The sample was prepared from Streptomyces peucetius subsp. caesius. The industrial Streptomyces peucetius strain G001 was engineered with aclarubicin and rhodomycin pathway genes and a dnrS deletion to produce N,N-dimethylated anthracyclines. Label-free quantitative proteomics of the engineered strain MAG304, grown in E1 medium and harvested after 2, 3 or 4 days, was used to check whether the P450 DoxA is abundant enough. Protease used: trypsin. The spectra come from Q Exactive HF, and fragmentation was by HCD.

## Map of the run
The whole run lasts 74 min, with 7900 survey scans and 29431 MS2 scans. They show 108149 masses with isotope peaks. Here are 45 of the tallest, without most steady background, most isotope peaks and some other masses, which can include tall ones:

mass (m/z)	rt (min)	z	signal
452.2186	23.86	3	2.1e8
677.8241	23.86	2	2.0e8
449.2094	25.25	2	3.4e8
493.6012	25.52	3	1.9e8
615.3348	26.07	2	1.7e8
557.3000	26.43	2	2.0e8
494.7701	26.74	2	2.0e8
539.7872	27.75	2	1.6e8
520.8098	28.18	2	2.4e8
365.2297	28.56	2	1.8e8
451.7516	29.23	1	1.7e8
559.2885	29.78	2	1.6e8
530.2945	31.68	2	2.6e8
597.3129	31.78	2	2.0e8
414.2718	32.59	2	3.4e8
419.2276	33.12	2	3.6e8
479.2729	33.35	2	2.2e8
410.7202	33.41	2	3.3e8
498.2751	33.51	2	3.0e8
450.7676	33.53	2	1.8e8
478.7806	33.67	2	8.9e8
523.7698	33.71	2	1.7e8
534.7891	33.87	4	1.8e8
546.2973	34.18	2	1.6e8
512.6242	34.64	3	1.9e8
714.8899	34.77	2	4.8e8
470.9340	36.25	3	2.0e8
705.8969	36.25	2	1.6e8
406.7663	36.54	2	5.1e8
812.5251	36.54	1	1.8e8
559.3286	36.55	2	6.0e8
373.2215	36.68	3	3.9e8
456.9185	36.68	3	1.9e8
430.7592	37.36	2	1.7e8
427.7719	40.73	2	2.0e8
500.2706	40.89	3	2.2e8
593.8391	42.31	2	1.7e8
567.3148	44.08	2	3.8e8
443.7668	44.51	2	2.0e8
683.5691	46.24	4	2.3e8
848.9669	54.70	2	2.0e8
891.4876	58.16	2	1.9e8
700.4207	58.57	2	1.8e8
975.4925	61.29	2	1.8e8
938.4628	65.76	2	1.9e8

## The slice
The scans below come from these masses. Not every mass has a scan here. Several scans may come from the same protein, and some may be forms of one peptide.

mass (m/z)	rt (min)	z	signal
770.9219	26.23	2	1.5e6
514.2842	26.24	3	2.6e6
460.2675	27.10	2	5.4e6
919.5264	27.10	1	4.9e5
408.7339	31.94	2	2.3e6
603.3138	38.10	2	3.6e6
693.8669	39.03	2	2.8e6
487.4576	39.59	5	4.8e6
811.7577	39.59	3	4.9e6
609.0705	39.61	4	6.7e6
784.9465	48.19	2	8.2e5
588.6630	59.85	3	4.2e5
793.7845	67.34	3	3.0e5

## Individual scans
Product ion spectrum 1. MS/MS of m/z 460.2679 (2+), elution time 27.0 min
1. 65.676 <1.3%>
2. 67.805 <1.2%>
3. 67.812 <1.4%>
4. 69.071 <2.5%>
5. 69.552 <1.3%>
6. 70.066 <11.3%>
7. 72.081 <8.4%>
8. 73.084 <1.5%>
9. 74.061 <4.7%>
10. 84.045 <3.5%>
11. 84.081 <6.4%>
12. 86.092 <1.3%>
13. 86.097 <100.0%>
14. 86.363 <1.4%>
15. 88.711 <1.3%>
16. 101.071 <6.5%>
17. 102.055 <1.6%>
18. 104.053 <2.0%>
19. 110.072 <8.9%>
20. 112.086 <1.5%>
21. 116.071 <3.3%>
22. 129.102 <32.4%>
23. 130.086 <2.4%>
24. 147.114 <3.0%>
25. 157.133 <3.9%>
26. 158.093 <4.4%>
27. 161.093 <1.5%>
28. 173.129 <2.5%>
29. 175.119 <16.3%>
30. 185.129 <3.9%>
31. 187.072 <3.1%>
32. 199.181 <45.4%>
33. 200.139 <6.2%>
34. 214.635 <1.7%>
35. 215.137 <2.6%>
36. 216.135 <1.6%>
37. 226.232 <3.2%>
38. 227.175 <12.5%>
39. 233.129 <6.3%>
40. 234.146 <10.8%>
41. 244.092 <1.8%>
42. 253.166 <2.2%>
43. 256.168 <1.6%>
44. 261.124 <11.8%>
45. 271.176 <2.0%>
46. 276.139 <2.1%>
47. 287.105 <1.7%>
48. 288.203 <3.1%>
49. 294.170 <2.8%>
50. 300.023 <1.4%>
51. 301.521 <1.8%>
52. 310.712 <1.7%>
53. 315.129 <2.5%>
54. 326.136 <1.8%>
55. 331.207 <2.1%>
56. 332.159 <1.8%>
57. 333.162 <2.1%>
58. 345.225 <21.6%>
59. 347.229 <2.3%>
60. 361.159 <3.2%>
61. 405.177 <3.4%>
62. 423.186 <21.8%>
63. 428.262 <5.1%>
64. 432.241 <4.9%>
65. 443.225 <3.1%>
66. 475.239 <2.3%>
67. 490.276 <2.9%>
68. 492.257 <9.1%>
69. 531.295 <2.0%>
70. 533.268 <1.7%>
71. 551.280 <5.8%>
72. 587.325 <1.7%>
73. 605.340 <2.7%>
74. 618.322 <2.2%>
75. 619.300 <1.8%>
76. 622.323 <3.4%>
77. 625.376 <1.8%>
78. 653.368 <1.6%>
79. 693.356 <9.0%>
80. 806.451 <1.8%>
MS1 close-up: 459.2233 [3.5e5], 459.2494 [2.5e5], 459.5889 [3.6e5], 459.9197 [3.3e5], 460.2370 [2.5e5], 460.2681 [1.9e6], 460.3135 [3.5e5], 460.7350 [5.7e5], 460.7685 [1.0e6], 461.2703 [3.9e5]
Peak assignments: y3 (326.136) | y4 (423.186) | y5 (551.280) | y6 (622.323) | y7 (693.356) | y8 (806.451) | b2 (227.175) | y4-H2O (405.177) | y5-H2O (533.268) | a2 (199.181) | internal-LA-CO (157.133) | internal-LA (185.129) | internal-AK (200.139) | internal-PY-CO (233.129) | internal-LAA (256.168) | internal-PY (261.124) | internal-AAK (271.176) | Imm-P (70.066) | Imm-K-NH3 (84.081) | Imm-L/I (86.097)
Suggested sequence: ILAAKPYSG, secure
Source protein: Transcription elongation factor GreA (greA, A0ABY6IAR0)

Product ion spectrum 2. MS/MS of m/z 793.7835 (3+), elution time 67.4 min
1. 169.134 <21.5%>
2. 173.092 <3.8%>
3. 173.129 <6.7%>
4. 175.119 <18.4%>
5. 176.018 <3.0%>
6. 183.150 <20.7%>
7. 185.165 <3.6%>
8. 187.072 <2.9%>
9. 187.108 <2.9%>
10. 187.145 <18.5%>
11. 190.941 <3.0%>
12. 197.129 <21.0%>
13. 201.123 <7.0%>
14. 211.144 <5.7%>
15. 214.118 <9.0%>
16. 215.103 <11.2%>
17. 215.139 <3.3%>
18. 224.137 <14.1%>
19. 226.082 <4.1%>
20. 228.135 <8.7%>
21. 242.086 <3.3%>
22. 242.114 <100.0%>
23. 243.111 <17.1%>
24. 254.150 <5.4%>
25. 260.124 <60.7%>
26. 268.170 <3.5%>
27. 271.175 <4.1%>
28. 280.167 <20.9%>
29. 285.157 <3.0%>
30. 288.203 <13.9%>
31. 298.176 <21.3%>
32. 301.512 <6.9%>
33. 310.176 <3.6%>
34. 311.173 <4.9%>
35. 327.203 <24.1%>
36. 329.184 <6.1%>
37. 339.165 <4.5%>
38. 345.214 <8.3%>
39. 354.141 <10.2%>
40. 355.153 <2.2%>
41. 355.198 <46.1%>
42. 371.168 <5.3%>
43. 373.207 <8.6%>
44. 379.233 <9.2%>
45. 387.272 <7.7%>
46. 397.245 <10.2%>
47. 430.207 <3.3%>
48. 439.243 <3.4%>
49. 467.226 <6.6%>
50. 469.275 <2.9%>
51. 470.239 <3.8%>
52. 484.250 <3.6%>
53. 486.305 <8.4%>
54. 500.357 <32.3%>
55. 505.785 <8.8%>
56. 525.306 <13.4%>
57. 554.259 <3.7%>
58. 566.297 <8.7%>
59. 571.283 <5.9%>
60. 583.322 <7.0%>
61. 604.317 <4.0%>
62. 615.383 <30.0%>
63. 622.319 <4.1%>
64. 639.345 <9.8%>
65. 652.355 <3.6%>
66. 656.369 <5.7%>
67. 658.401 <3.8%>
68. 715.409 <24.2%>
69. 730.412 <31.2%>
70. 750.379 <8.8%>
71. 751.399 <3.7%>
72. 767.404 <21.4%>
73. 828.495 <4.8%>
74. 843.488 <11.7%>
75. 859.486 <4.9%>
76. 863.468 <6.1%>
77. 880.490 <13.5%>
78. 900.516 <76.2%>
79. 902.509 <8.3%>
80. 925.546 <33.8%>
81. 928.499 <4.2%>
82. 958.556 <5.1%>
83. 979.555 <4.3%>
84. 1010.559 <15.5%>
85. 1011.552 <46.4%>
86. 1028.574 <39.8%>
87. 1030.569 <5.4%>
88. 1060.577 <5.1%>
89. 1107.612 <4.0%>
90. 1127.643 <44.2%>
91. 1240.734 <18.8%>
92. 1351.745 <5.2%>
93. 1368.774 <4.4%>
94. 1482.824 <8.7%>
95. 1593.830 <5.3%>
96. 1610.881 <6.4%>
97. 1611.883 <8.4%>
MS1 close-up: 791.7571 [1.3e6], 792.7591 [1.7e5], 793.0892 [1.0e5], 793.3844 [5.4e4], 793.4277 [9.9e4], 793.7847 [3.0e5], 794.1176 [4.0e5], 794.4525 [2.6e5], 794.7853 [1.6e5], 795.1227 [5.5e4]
Peak assignments: y1 (175.119) | y2 (288.203) | y3 (387.272) | y4 (500.357) | y5 (615.383) | y6 (730.412) | y7 (843.488) | y8 (900.516) | y9 (1028.574) | y10 (1127.643) | y11 (1240.734) | y12 (1368.774) | y13 (1482.824) | y14 (1610.881) | b3 (260.124) | b4 (373.207) | b10 (1011.552) | b13 (1351.745) | y2-NH3 (271.175) | y9-H2O (1010.559) | y9-H2O(2+) (505.785) | b3-H2O (242.114) | b4-H2O (355.198) | b9-NH3 (880.490) | a4 (345.214) | internal-PV-CO (169.134) | internal-AT (173.092) | internal-VT-CO (173.129) | internal-IP-CO (183.150) | internal-TI-CO (187.145) | internal-PV (197.129) | internal-VT (201.123) | internal-IP (211.144) | internal-TI (215.139) | internal-VQ (228.135) | internal-QN (243.111) | internal-PVT-H2O (280.167) | internal-VQG (285.157) | internal-PVT (298.176) | internal-TVQ-H2O (311.173) | internal-TVQ (329.184) | internal-QNQ (371.168) | internal-PVTV (397.245) | internal-QLVQ (469.275) | internal-VQNQ (470.239) | internal-QNQL (484.250) | internal-PVTVQ (525.306) | internal-PVTVQN (639.345) | y14 iso1 (1611.883)
Suggested sequence: SATIPVTVQNQLVQGIDDLVLR, secure
Source protein: DUF6049 family protein (OGH68_18560, A0ABY6I8H9)

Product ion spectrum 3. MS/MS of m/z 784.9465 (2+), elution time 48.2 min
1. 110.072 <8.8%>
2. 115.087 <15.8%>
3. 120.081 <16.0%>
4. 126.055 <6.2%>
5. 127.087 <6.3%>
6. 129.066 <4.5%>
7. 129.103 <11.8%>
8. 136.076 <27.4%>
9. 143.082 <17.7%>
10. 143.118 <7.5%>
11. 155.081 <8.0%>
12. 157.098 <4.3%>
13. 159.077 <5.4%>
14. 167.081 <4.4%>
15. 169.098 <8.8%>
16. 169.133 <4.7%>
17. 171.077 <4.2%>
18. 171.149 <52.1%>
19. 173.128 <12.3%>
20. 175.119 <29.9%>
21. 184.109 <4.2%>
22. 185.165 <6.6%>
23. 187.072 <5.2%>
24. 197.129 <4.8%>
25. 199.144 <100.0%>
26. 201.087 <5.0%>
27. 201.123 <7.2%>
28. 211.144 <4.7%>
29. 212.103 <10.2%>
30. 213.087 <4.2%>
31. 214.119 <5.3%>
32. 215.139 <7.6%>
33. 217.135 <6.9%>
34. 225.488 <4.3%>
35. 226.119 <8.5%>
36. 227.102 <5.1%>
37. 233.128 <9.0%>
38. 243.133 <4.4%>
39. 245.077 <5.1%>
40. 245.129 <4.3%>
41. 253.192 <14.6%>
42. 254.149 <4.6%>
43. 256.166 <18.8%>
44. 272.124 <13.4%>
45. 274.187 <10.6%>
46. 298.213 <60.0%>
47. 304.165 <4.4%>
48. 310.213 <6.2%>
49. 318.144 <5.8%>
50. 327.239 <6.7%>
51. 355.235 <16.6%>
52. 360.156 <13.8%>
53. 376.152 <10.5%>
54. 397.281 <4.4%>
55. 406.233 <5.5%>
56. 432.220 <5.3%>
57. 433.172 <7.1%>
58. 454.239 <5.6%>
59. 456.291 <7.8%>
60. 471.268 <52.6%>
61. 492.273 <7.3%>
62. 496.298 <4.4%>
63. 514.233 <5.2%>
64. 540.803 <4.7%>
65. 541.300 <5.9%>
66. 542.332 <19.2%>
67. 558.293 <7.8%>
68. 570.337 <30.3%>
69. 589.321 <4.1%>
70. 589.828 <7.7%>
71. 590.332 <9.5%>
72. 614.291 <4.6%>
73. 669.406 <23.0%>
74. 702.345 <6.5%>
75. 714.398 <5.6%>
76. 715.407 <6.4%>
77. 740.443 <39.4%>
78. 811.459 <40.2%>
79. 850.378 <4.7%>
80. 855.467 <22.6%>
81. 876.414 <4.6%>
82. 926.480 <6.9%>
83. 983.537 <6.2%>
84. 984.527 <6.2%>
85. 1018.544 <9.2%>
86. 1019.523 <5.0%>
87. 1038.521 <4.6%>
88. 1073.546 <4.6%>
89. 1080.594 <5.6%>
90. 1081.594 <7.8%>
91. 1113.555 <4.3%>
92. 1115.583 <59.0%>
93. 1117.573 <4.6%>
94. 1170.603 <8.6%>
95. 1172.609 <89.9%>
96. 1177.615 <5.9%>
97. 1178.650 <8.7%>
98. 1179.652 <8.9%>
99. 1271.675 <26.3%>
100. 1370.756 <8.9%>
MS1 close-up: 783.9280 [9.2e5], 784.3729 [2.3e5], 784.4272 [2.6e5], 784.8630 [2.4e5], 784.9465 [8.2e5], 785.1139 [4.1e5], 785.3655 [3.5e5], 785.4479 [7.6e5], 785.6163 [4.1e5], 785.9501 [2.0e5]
Peak assignments: y1 (175.119) | y5 (471.268) | y6 (570.337) | y7 (669.406) | y8 (740.443) | y9 (855.467) | y11 (1115.583) | y11(2+) (558.293) | y12 (1172.609) | y13 (1271.675) | y14 (1370.756) | b2 (199.144) | b3 (298.213) | b4 (397.281) | y5-NH3 (454.239) | a2 (171.149) | internal-GP-CO (127.087) | internal-AG (129.066) | internal-VG-CO (129.103) | internal-GP (155.081) | internal-VG (157.098) | internal-DA-CO (159.077) | internal-PA (169.098) | internal-VP-CO (169.133) | internal-DA (187.072) | internal-VP (197.129) | internal-PAG (226.119) | internal-VGP (254.149) | internal-VVG (256.166) | internal-GPY (318.144) | internal-VVVG (355.235) | internal-PYD (376.152) | internal-GPYD (433.172) | Imm-Y (136.076)
Suggested sequence: VVVVGPYDAVVPAGAR, secure
Likely interfering peptide: AAEIVNPHSDNADTESADEPFDPAFALHR/4 at m/z 784.86, with b2 (143.082) | b3 (272.124) | y4 (496.298) | y7 (811.459) | y8 (926.480) | y10 (1170.603)

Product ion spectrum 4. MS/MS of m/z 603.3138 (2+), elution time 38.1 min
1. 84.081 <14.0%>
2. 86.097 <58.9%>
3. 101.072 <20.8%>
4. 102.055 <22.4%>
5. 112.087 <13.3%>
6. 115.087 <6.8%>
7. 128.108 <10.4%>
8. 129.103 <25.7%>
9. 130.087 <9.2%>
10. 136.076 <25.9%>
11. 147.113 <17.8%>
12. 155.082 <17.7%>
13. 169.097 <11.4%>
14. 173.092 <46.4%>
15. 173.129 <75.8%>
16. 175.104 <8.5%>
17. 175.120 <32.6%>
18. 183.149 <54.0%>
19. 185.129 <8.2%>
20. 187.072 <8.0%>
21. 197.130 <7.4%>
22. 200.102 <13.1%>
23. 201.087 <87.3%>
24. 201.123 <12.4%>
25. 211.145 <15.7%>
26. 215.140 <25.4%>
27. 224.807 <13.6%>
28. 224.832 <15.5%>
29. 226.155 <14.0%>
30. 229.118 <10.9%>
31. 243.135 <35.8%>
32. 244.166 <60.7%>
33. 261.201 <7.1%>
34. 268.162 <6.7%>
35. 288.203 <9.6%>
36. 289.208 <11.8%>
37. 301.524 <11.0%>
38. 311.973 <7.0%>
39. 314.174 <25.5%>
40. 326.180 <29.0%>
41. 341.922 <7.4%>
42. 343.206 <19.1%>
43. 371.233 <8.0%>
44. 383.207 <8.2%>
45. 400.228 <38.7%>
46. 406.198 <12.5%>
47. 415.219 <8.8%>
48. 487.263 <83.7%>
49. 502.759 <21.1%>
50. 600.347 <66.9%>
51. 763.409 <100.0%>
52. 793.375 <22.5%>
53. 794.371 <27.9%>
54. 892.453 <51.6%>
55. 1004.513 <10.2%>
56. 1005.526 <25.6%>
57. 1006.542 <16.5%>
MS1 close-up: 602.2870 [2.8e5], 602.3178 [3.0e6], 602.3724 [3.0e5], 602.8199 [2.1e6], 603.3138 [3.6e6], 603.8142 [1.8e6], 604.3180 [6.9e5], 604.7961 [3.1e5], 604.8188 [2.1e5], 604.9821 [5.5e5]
Peak assignments: y1 (175.120) | y3 (343.206) | y4 (400.228) | y5 (487.263) | y6 (600.347) | y7 (763.409) | y8 (892.453) | y9 (1005.526) | b2 (201.087) | b3 (314.174) | y3-NH3 (326.180) | y4-NH3 (383.207) | a2 (173.092) | internal-GP (155.082) | internal-PA (169.097) | internal-LS-CO (173.129) | internal-LS (201.123) | internal-EL-CO (215.140) | internal-EL (243.135) | internal-LEY (406.198) | Imm-L/I (86.097) | Imm-E (102.055) | Imm-R-NH3 (112.087) | Imm-Y (136.076)
Suggested sequence: AELEYLSGPAR, secure
Source protein: Transcription elongation factor GreA (greA, A0ABY6IAR0)

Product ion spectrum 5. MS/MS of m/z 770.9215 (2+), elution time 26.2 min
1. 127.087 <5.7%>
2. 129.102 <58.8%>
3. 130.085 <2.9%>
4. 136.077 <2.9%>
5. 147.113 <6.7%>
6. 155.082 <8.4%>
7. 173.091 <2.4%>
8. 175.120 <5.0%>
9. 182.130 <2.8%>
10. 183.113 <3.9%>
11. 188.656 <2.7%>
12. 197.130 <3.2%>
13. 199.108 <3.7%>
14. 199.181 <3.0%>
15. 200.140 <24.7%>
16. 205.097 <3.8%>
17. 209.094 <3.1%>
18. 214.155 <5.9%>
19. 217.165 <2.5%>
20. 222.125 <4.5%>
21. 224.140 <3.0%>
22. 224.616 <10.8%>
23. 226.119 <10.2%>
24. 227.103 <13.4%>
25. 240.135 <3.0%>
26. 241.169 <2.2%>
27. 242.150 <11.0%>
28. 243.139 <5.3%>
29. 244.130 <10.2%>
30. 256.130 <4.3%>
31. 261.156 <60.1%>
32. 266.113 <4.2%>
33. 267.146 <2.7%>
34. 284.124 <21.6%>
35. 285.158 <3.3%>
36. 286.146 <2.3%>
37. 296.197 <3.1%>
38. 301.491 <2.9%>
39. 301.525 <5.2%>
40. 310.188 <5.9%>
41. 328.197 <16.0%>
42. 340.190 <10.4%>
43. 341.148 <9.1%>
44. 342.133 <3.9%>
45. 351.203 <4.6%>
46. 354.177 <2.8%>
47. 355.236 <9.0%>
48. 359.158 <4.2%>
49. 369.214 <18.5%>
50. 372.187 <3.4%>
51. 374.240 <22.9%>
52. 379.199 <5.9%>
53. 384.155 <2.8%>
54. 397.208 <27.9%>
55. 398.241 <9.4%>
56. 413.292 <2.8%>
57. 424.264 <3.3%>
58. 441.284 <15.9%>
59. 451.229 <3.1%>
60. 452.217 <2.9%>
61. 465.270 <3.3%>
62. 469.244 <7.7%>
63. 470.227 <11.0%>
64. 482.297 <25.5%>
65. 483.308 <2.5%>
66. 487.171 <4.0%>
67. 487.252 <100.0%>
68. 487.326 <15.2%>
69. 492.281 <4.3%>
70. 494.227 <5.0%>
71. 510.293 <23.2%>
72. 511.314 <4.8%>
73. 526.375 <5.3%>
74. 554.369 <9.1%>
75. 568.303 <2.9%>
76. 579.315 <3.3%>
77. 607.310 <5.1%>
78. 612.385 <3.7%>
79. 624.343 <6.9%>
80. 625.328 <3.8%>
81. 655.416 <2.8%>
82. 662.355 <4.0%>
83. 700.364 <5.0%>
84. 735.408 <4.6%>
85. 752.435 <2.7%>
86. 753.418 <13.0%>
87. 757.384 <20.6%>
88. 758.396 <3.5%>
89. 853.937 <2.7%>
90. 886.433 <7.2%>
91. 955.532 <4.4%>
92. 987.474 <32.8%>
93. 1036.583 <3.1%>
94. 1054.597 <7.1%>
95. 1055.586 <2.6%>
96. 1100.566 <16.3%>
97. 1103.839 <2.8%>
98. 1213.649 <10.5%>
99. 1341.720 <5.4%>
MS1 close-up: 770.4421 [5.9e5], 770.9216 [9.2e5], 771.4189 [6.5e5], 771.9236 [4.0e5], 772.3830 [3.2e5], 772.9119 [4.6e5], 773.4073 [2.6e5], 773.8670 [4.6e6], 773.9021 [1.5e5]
Peak assignments: y1 (147.113) | y2 (261.156) | y4 (487.252) | y7 (700.364) | y8 (757.384) | y8(2+) (379.199) | y9 (886.433) | y10 (987.474) | y11 (1100.566) | y12 (1213.649) | y13 (1341.720) | y14(2+) (735.408) | b2 (200.140) | b3 (328.197) | b4 (441.284) | b5 (554.369) | b6 (655.416) | b10 (955.532) | b11 (1054.597) | y1-H2O (129.102) | y1-NH3 (130.085) | y2-NH3 (244.130) | y3-H2O (372.187) | y4-H2O (469.244) | y4-NH3 (470.227) | y5-H2O (568.303) | y6-H2O (625.328) | y13-H2O(2+) (662.355) | b2-H2O (182.130) | b2-NH3 (183.113) | b3-H2O (310.188) | b4-NH3 (424.264) | b11-H2O (1036.583) | a4 (413.292) | a5 (526.375) | internal-VP (197.130) | internal-PE-CO (199.108) | internal-PE-H2O (209.094) | internal-QL-CO (214.155) | internal-PE (227.103) | internal-QL (242.150) | internal-PEN (341.148) | internal-QLI (355.236)
Suggested sequence: AKQLITEGGGVPENK, secure

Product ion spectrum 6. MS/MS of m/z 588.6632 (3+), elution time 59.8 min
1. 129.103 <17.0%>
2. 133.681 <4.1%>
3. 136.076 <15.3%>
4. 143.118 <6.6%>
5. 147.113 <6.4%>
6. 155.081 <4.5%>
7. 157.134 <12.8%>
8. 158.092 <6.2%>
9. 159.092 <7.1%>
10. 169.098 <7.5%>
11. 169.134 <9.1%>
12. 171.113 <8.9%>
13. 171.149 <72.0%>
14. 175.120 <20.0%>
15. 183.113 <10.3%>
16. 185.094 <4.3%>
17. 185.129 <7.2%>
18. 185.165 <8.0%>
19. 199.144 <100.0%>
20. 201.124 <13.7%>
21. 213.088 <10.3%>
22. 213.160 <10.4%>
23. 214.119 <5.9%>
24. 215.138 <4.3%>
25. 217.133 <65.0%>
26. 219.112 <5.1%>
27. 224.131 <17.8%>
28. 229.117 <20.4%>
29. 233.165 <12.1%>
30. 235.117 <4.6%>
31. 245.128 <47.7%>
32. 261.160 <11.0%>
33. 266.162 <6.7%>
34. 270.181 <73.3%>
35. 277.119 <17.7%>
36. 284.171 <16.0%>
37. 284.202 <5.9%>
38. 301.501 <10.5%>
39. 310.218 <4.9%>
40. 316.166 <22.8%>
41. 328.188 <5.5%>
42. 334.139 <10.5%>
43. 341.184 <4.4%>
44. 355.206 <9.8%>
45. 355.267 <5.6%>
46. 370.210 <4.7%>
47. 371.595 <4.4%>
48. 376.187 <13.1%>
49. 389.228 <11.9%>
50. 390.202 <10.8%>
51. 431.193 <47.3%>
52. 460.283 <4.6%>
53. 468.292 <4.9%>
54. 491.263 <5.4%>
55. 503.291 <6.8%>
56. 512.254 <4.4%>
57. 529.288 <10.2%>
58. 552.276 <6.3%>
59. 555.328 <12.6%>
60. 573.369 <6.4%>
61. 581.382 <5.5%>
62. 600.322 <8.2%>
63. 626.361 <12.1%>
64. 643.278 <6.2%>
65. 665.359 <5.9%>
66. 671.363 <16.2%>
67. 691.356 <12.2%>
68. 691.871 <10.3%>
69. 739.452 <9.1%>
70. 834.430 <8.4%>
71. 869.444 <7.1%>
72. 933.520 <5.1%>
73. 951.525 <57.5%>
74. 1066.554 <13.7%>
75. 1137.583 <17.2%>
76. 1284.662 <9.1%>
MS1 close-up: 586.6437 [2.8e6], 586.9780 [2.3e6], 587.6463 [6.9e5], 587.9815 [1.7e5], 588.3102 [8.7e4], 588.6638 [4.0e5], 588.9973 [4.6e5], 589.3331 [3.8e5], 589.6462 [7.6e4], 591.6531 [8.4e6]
Peak assignments: y1 (147.113) | y2 (284.171) | y3 (355.206) | y4 (468.292) | y5 (555.328) | y6 (626.361) | y7 (739.452) | y9 (951.525) | y10 (1066.554) | y11 (1137.583) | y12 (1284.662) | y13(2+) (691.356) | b2 (199.144) | b3 (270.181) | y1-H2O (129.103) | y2-H2O (266.162) | y9-H2O (933.520) | a2 (171.149) | internal-PFA (316.166) | internal-FAD (334.139) | internal-PFAD (431.193)
Suggested sequence: VVALPFADPDLASLAHK, secure
Source protein: DUF6049 family protein (OGH68_18560, A0ABY6I8H9)

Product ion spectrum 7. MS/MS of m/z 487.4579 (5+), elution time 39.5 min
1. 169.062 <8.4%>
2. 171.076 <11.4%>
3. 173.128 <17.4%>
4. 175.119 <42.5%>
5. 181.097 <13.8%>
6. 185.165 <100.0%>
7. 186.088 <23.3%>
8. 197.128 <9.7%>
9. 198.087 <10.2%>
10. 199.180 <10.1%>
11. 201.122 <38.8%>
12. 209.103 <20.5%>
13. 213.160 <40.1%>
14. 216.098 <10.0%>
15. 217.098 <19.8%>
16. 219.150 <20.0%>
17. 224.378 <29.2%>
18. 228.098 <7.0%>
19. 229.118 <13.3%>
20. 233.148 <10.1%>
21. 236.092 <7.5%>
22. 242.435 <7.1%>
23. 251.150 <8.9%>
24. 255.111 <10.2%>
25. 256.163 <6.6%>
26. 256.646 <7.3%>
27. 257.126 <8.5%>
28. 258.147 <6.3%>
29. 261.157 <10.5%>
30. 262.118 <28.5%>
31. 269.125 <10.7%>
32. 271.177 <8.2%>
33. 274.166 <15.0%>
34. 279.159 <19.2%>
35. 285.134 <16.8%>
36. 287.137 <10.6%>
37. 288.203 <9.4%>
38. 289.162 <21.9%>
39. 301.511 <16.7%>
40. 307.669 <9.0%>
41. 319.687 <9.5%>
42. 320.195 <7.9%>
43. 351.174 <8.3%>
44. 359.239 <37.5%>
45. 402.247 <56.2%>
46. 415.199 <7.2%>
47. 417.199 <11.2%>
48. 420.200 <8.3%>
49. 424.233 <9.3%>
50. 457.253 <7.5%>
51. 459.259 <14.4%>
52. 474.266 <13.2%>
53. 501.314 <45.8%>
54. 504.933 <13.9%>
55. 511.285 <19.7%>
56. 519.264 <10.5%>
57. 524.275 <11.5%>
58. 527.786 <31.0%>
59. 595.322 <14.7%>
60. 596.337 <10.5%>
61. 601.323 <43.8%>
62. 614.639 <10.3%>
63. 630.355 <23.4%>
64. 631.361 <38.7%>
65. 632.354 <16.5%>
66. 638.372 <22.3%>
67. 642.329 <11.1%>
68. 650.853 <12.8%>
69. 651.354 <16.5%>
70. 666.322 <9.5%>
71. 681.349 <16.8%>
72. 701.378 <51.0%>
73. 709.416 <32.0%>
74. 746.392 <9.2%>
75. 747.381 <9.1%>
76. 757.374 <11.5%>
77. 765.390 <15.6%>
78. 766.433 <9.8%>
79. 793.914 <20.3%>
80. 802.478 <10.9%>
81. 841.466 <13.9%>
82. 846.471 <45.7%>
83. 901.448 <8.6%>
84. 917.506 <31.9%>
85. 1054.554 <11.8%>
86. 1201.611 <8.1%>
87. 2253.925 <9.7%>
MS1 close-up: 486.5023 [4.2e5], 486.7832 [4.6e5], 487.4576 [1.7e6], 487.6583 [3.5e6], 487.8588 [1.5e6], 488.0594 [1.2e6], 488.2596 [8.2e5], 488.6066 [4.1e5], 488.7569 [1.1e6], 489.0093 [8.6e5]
Peak assignments: y1 (175.119) | y3 (289.162) | y4 (402.247) | y5 (501.314) | y6 (638.372) | y6(2+) (319.687) | y7 (709.416) | y8 (846.471) | y9 (917.506) | y9(2+) (459.259) | y10 (1054.554) | y10(2+) (527.786) | y11(2+) (601.323) | y12(2+) (650.853) | y13(2+) (701.378) | y15(2+) (793.914) | y18(2+) (901.448) | b2 (213.160) | b4 (474.266) | y10-NH3(2+) (519.264) | y12-NH3(2+) (642.329) | b4-NH3 (457.253) | a2 (185.165) | internal-TV-CO (173.128) | internal-GQ (186.088) | internal-NT-H2O (198.087) | internal-TV (201.122) | internal-HA (209.103) | internal-NT (216.098) | internal-AGQ (257.126) | internal-FN (262.118) | internal-GQT-H2O (269.125) | internal-FH (285.134) | internal-GQT (287.137) | internal-HAHA (417.199) | y12(2+) iso1 (651.354)
Suggested sequence: IVFNTGSGAGQTVFHAHAHVLGGR, secure

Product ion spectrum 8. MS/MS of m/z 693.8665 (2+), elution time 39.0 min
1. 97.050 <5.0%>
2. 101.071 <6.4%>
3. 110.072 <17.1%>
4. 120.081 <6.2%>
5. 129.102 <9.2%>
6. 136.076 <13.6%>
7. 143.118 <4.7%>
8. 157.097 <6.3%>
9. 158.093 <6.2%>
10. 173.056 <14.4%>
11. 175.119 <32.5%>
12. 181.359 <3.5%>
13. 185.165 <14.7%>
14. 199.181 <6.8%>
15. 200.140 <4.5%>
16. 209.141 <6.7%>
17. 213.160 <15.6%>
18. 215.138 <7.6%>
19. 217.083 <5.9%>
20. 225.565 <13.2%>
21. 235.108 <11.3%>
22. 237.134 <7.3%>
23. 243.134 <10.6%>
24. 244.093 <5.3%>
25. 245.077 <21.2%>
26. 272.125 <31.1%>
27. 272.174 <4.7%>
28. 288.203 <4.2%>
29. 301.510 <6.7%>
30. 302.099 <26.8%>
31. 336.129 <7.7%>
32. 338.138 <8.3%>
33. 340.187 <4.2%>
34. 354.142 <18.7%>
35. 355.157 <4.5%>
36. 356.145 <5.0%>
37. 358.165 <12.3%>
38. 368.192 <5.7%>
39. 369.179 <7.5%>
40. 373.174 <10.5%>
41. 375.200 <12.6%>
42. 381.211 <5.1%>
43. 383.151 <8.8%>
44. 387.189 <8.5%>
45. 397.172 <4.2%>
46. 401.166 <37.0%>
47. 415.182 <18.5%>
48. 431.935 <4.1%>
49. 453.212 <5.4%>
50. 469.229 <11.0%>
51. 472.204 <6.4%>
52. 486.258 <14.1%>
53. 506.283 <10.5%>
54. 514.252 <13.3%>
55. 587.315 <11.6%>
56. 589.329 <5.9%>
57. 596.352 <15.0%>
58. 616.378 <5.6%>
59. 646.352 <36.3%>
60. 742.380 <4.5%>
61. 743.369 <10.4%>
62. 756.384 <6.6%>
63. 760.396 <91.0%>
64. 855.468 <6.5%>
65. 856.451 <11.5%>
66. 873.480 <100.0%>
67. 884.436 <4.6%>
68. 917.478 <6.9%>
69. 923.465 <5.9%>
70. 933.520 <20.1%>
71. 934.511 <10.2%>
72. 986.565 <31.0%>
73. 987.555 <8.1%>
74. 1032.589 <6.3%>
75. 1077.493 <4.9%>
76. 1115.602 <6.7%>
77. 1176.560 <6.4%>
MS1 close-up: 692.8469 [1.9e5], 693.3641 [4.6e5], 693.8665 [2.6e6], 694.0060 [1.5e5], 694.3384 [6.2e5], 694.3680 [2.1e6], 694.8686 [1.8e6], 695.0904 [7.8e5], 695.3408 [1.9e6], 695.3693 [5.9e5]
Peak assignments: y1 (175.119) | y3 (375.200) | y5 (589.329) | y6 (646.352) | y7 (760.396) | y8 (873.480) | y9 (986.565) | y10 (1115.602) | b2 (157.097) | b3 (272.125) | b4 (401.166) | b5 (514.252) | y1-NH3 (158.093) | y7-H2O (742.380) | y7-NH3 (743.369) | y8-H2O (855.468) | y8-NH3 (856.451) | a2 (129.102) | a4 (373.174) | a5 (486.258) | internal-GD (173.056) | internal-TI (215.138) | internal-DE-CO (217.083) | internal-EI (243.134) | internal-DE (245.077) | internal-GDE (302.099) | internal-GDEI (415.182)
Suggested sequence: VGDEIINGTIAER, secure

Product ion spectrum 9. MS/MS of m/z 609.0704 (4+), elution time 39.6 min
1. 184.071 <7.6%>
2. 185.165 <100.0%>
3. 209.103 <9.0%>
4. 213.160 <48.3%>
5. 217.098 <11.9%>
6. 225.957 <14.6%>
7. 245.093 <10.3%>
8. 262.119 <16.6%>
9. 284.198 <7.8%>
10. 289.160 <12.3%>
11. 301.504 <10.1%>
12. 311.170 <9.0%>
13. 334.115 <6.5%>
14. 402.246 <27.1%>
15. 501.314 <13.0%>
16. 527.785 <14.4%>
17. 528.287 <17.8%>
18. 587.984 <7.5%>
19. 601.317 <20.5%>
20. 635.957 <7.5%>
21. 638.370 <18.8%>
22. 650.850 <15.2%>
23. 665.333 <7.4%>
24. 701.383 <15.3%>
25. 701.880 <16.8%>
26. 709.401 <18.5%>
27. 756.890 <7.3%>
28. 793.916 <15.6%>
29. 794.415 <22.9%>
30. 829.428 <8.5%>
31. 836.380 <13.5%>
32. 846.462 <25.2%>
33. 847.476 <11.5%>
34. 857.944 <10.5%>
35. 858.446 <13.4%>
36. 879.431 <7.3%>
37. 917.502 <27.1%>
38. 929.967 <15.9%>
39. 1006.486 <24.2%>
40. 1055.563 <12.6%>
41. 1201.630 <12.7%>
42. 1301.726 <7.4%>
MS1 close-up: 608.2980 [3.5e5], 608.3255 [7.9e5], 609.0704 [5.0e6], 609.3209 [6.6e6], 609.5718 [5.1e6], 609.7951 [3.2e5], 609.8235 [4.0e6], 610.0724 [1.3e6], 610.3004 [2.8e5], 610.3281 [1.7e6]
Same neutral mass as scan 7, in a different charge state and at about the same time. The peaks in common include that scan's y7, y8, y9, y10(2+), y11(2+), y12(2+), y13(2+) and y15(2+).
Peak assignments: y3 (289.160) | y4 (402.246) | y5 (501.314) | y6 (638.370) | y7 (709.401) | y8 (846.462) | y9 (917.502) | y10(2+) (527.785) | y11 (1201.630) | y11(2+) (601.317) | y12(2+) (650.850) | y13(2+) (701.383) | y15(2+) (793.916) | y16(2+) (829.428) | y17(2+) (857.944) | y19(2+) (929.967) | b2 (213.160) | y14-NH3(2+) (756.890) | a2 (185.165) | internal-HA (209.103) | internal-FN (262.119) | y10(2+) iso1 (528.287) | y13(2+) iso1 (701.880) | y15(2+) iso1 (794.415) | y17(2+) iso1 (858.446)
Suggested sequence: IVFNTGSGAGQTVFHAHAHVLGGR, secure

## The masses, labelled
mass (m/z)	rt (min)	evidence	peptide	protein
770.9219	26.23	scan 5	AKQLITEGGGVPENK	-
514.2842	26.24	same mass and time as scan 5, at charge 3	AKQLITEGGGVPENK	-
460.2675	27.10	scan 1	ILAAKPYSG	greA
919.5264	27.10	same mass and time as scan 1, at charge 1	ILAAKPYSG	greA
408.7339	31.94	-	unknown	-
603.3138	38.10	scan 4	AELEYLSGPAR	greA
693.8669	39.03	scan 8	VGDEIINGTIAER	-
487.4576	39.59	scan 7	IVFNTGSGAGQTVFHAHAHVLGGR	-
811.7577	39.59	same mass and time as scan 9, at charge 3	IVFNTGSGAGQTVFHAHAHVLGGR	-
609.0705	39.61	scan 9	IVFNTGSGAGQTVFHAHAHVLGGR	-
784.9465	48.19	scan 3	VVVVGPYDAVVPAGAR	-
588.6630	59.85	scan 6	VVALPFADPDLASLAHK	DUF6049 family protein (A0ABY6I8H9)
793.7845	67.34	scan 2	SATIPVTVQNQLVQGIDDLVLR	DUF6049 family protein (A0ABY6I8H9)

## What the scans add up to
- Scans 1 and 4: 2 peptides of Transcription elongation factor GreA (greA, A0ABY6IAR0). These scans cover residues 21-31 and 157-165 of its 165 residues.
- Scans 2 and 6: 2 peptides of DUF6049 family protein (OGH68_18560, A0ABY6I8H9). These scans cover residues 306-322 and 601-622 of its 776 residues.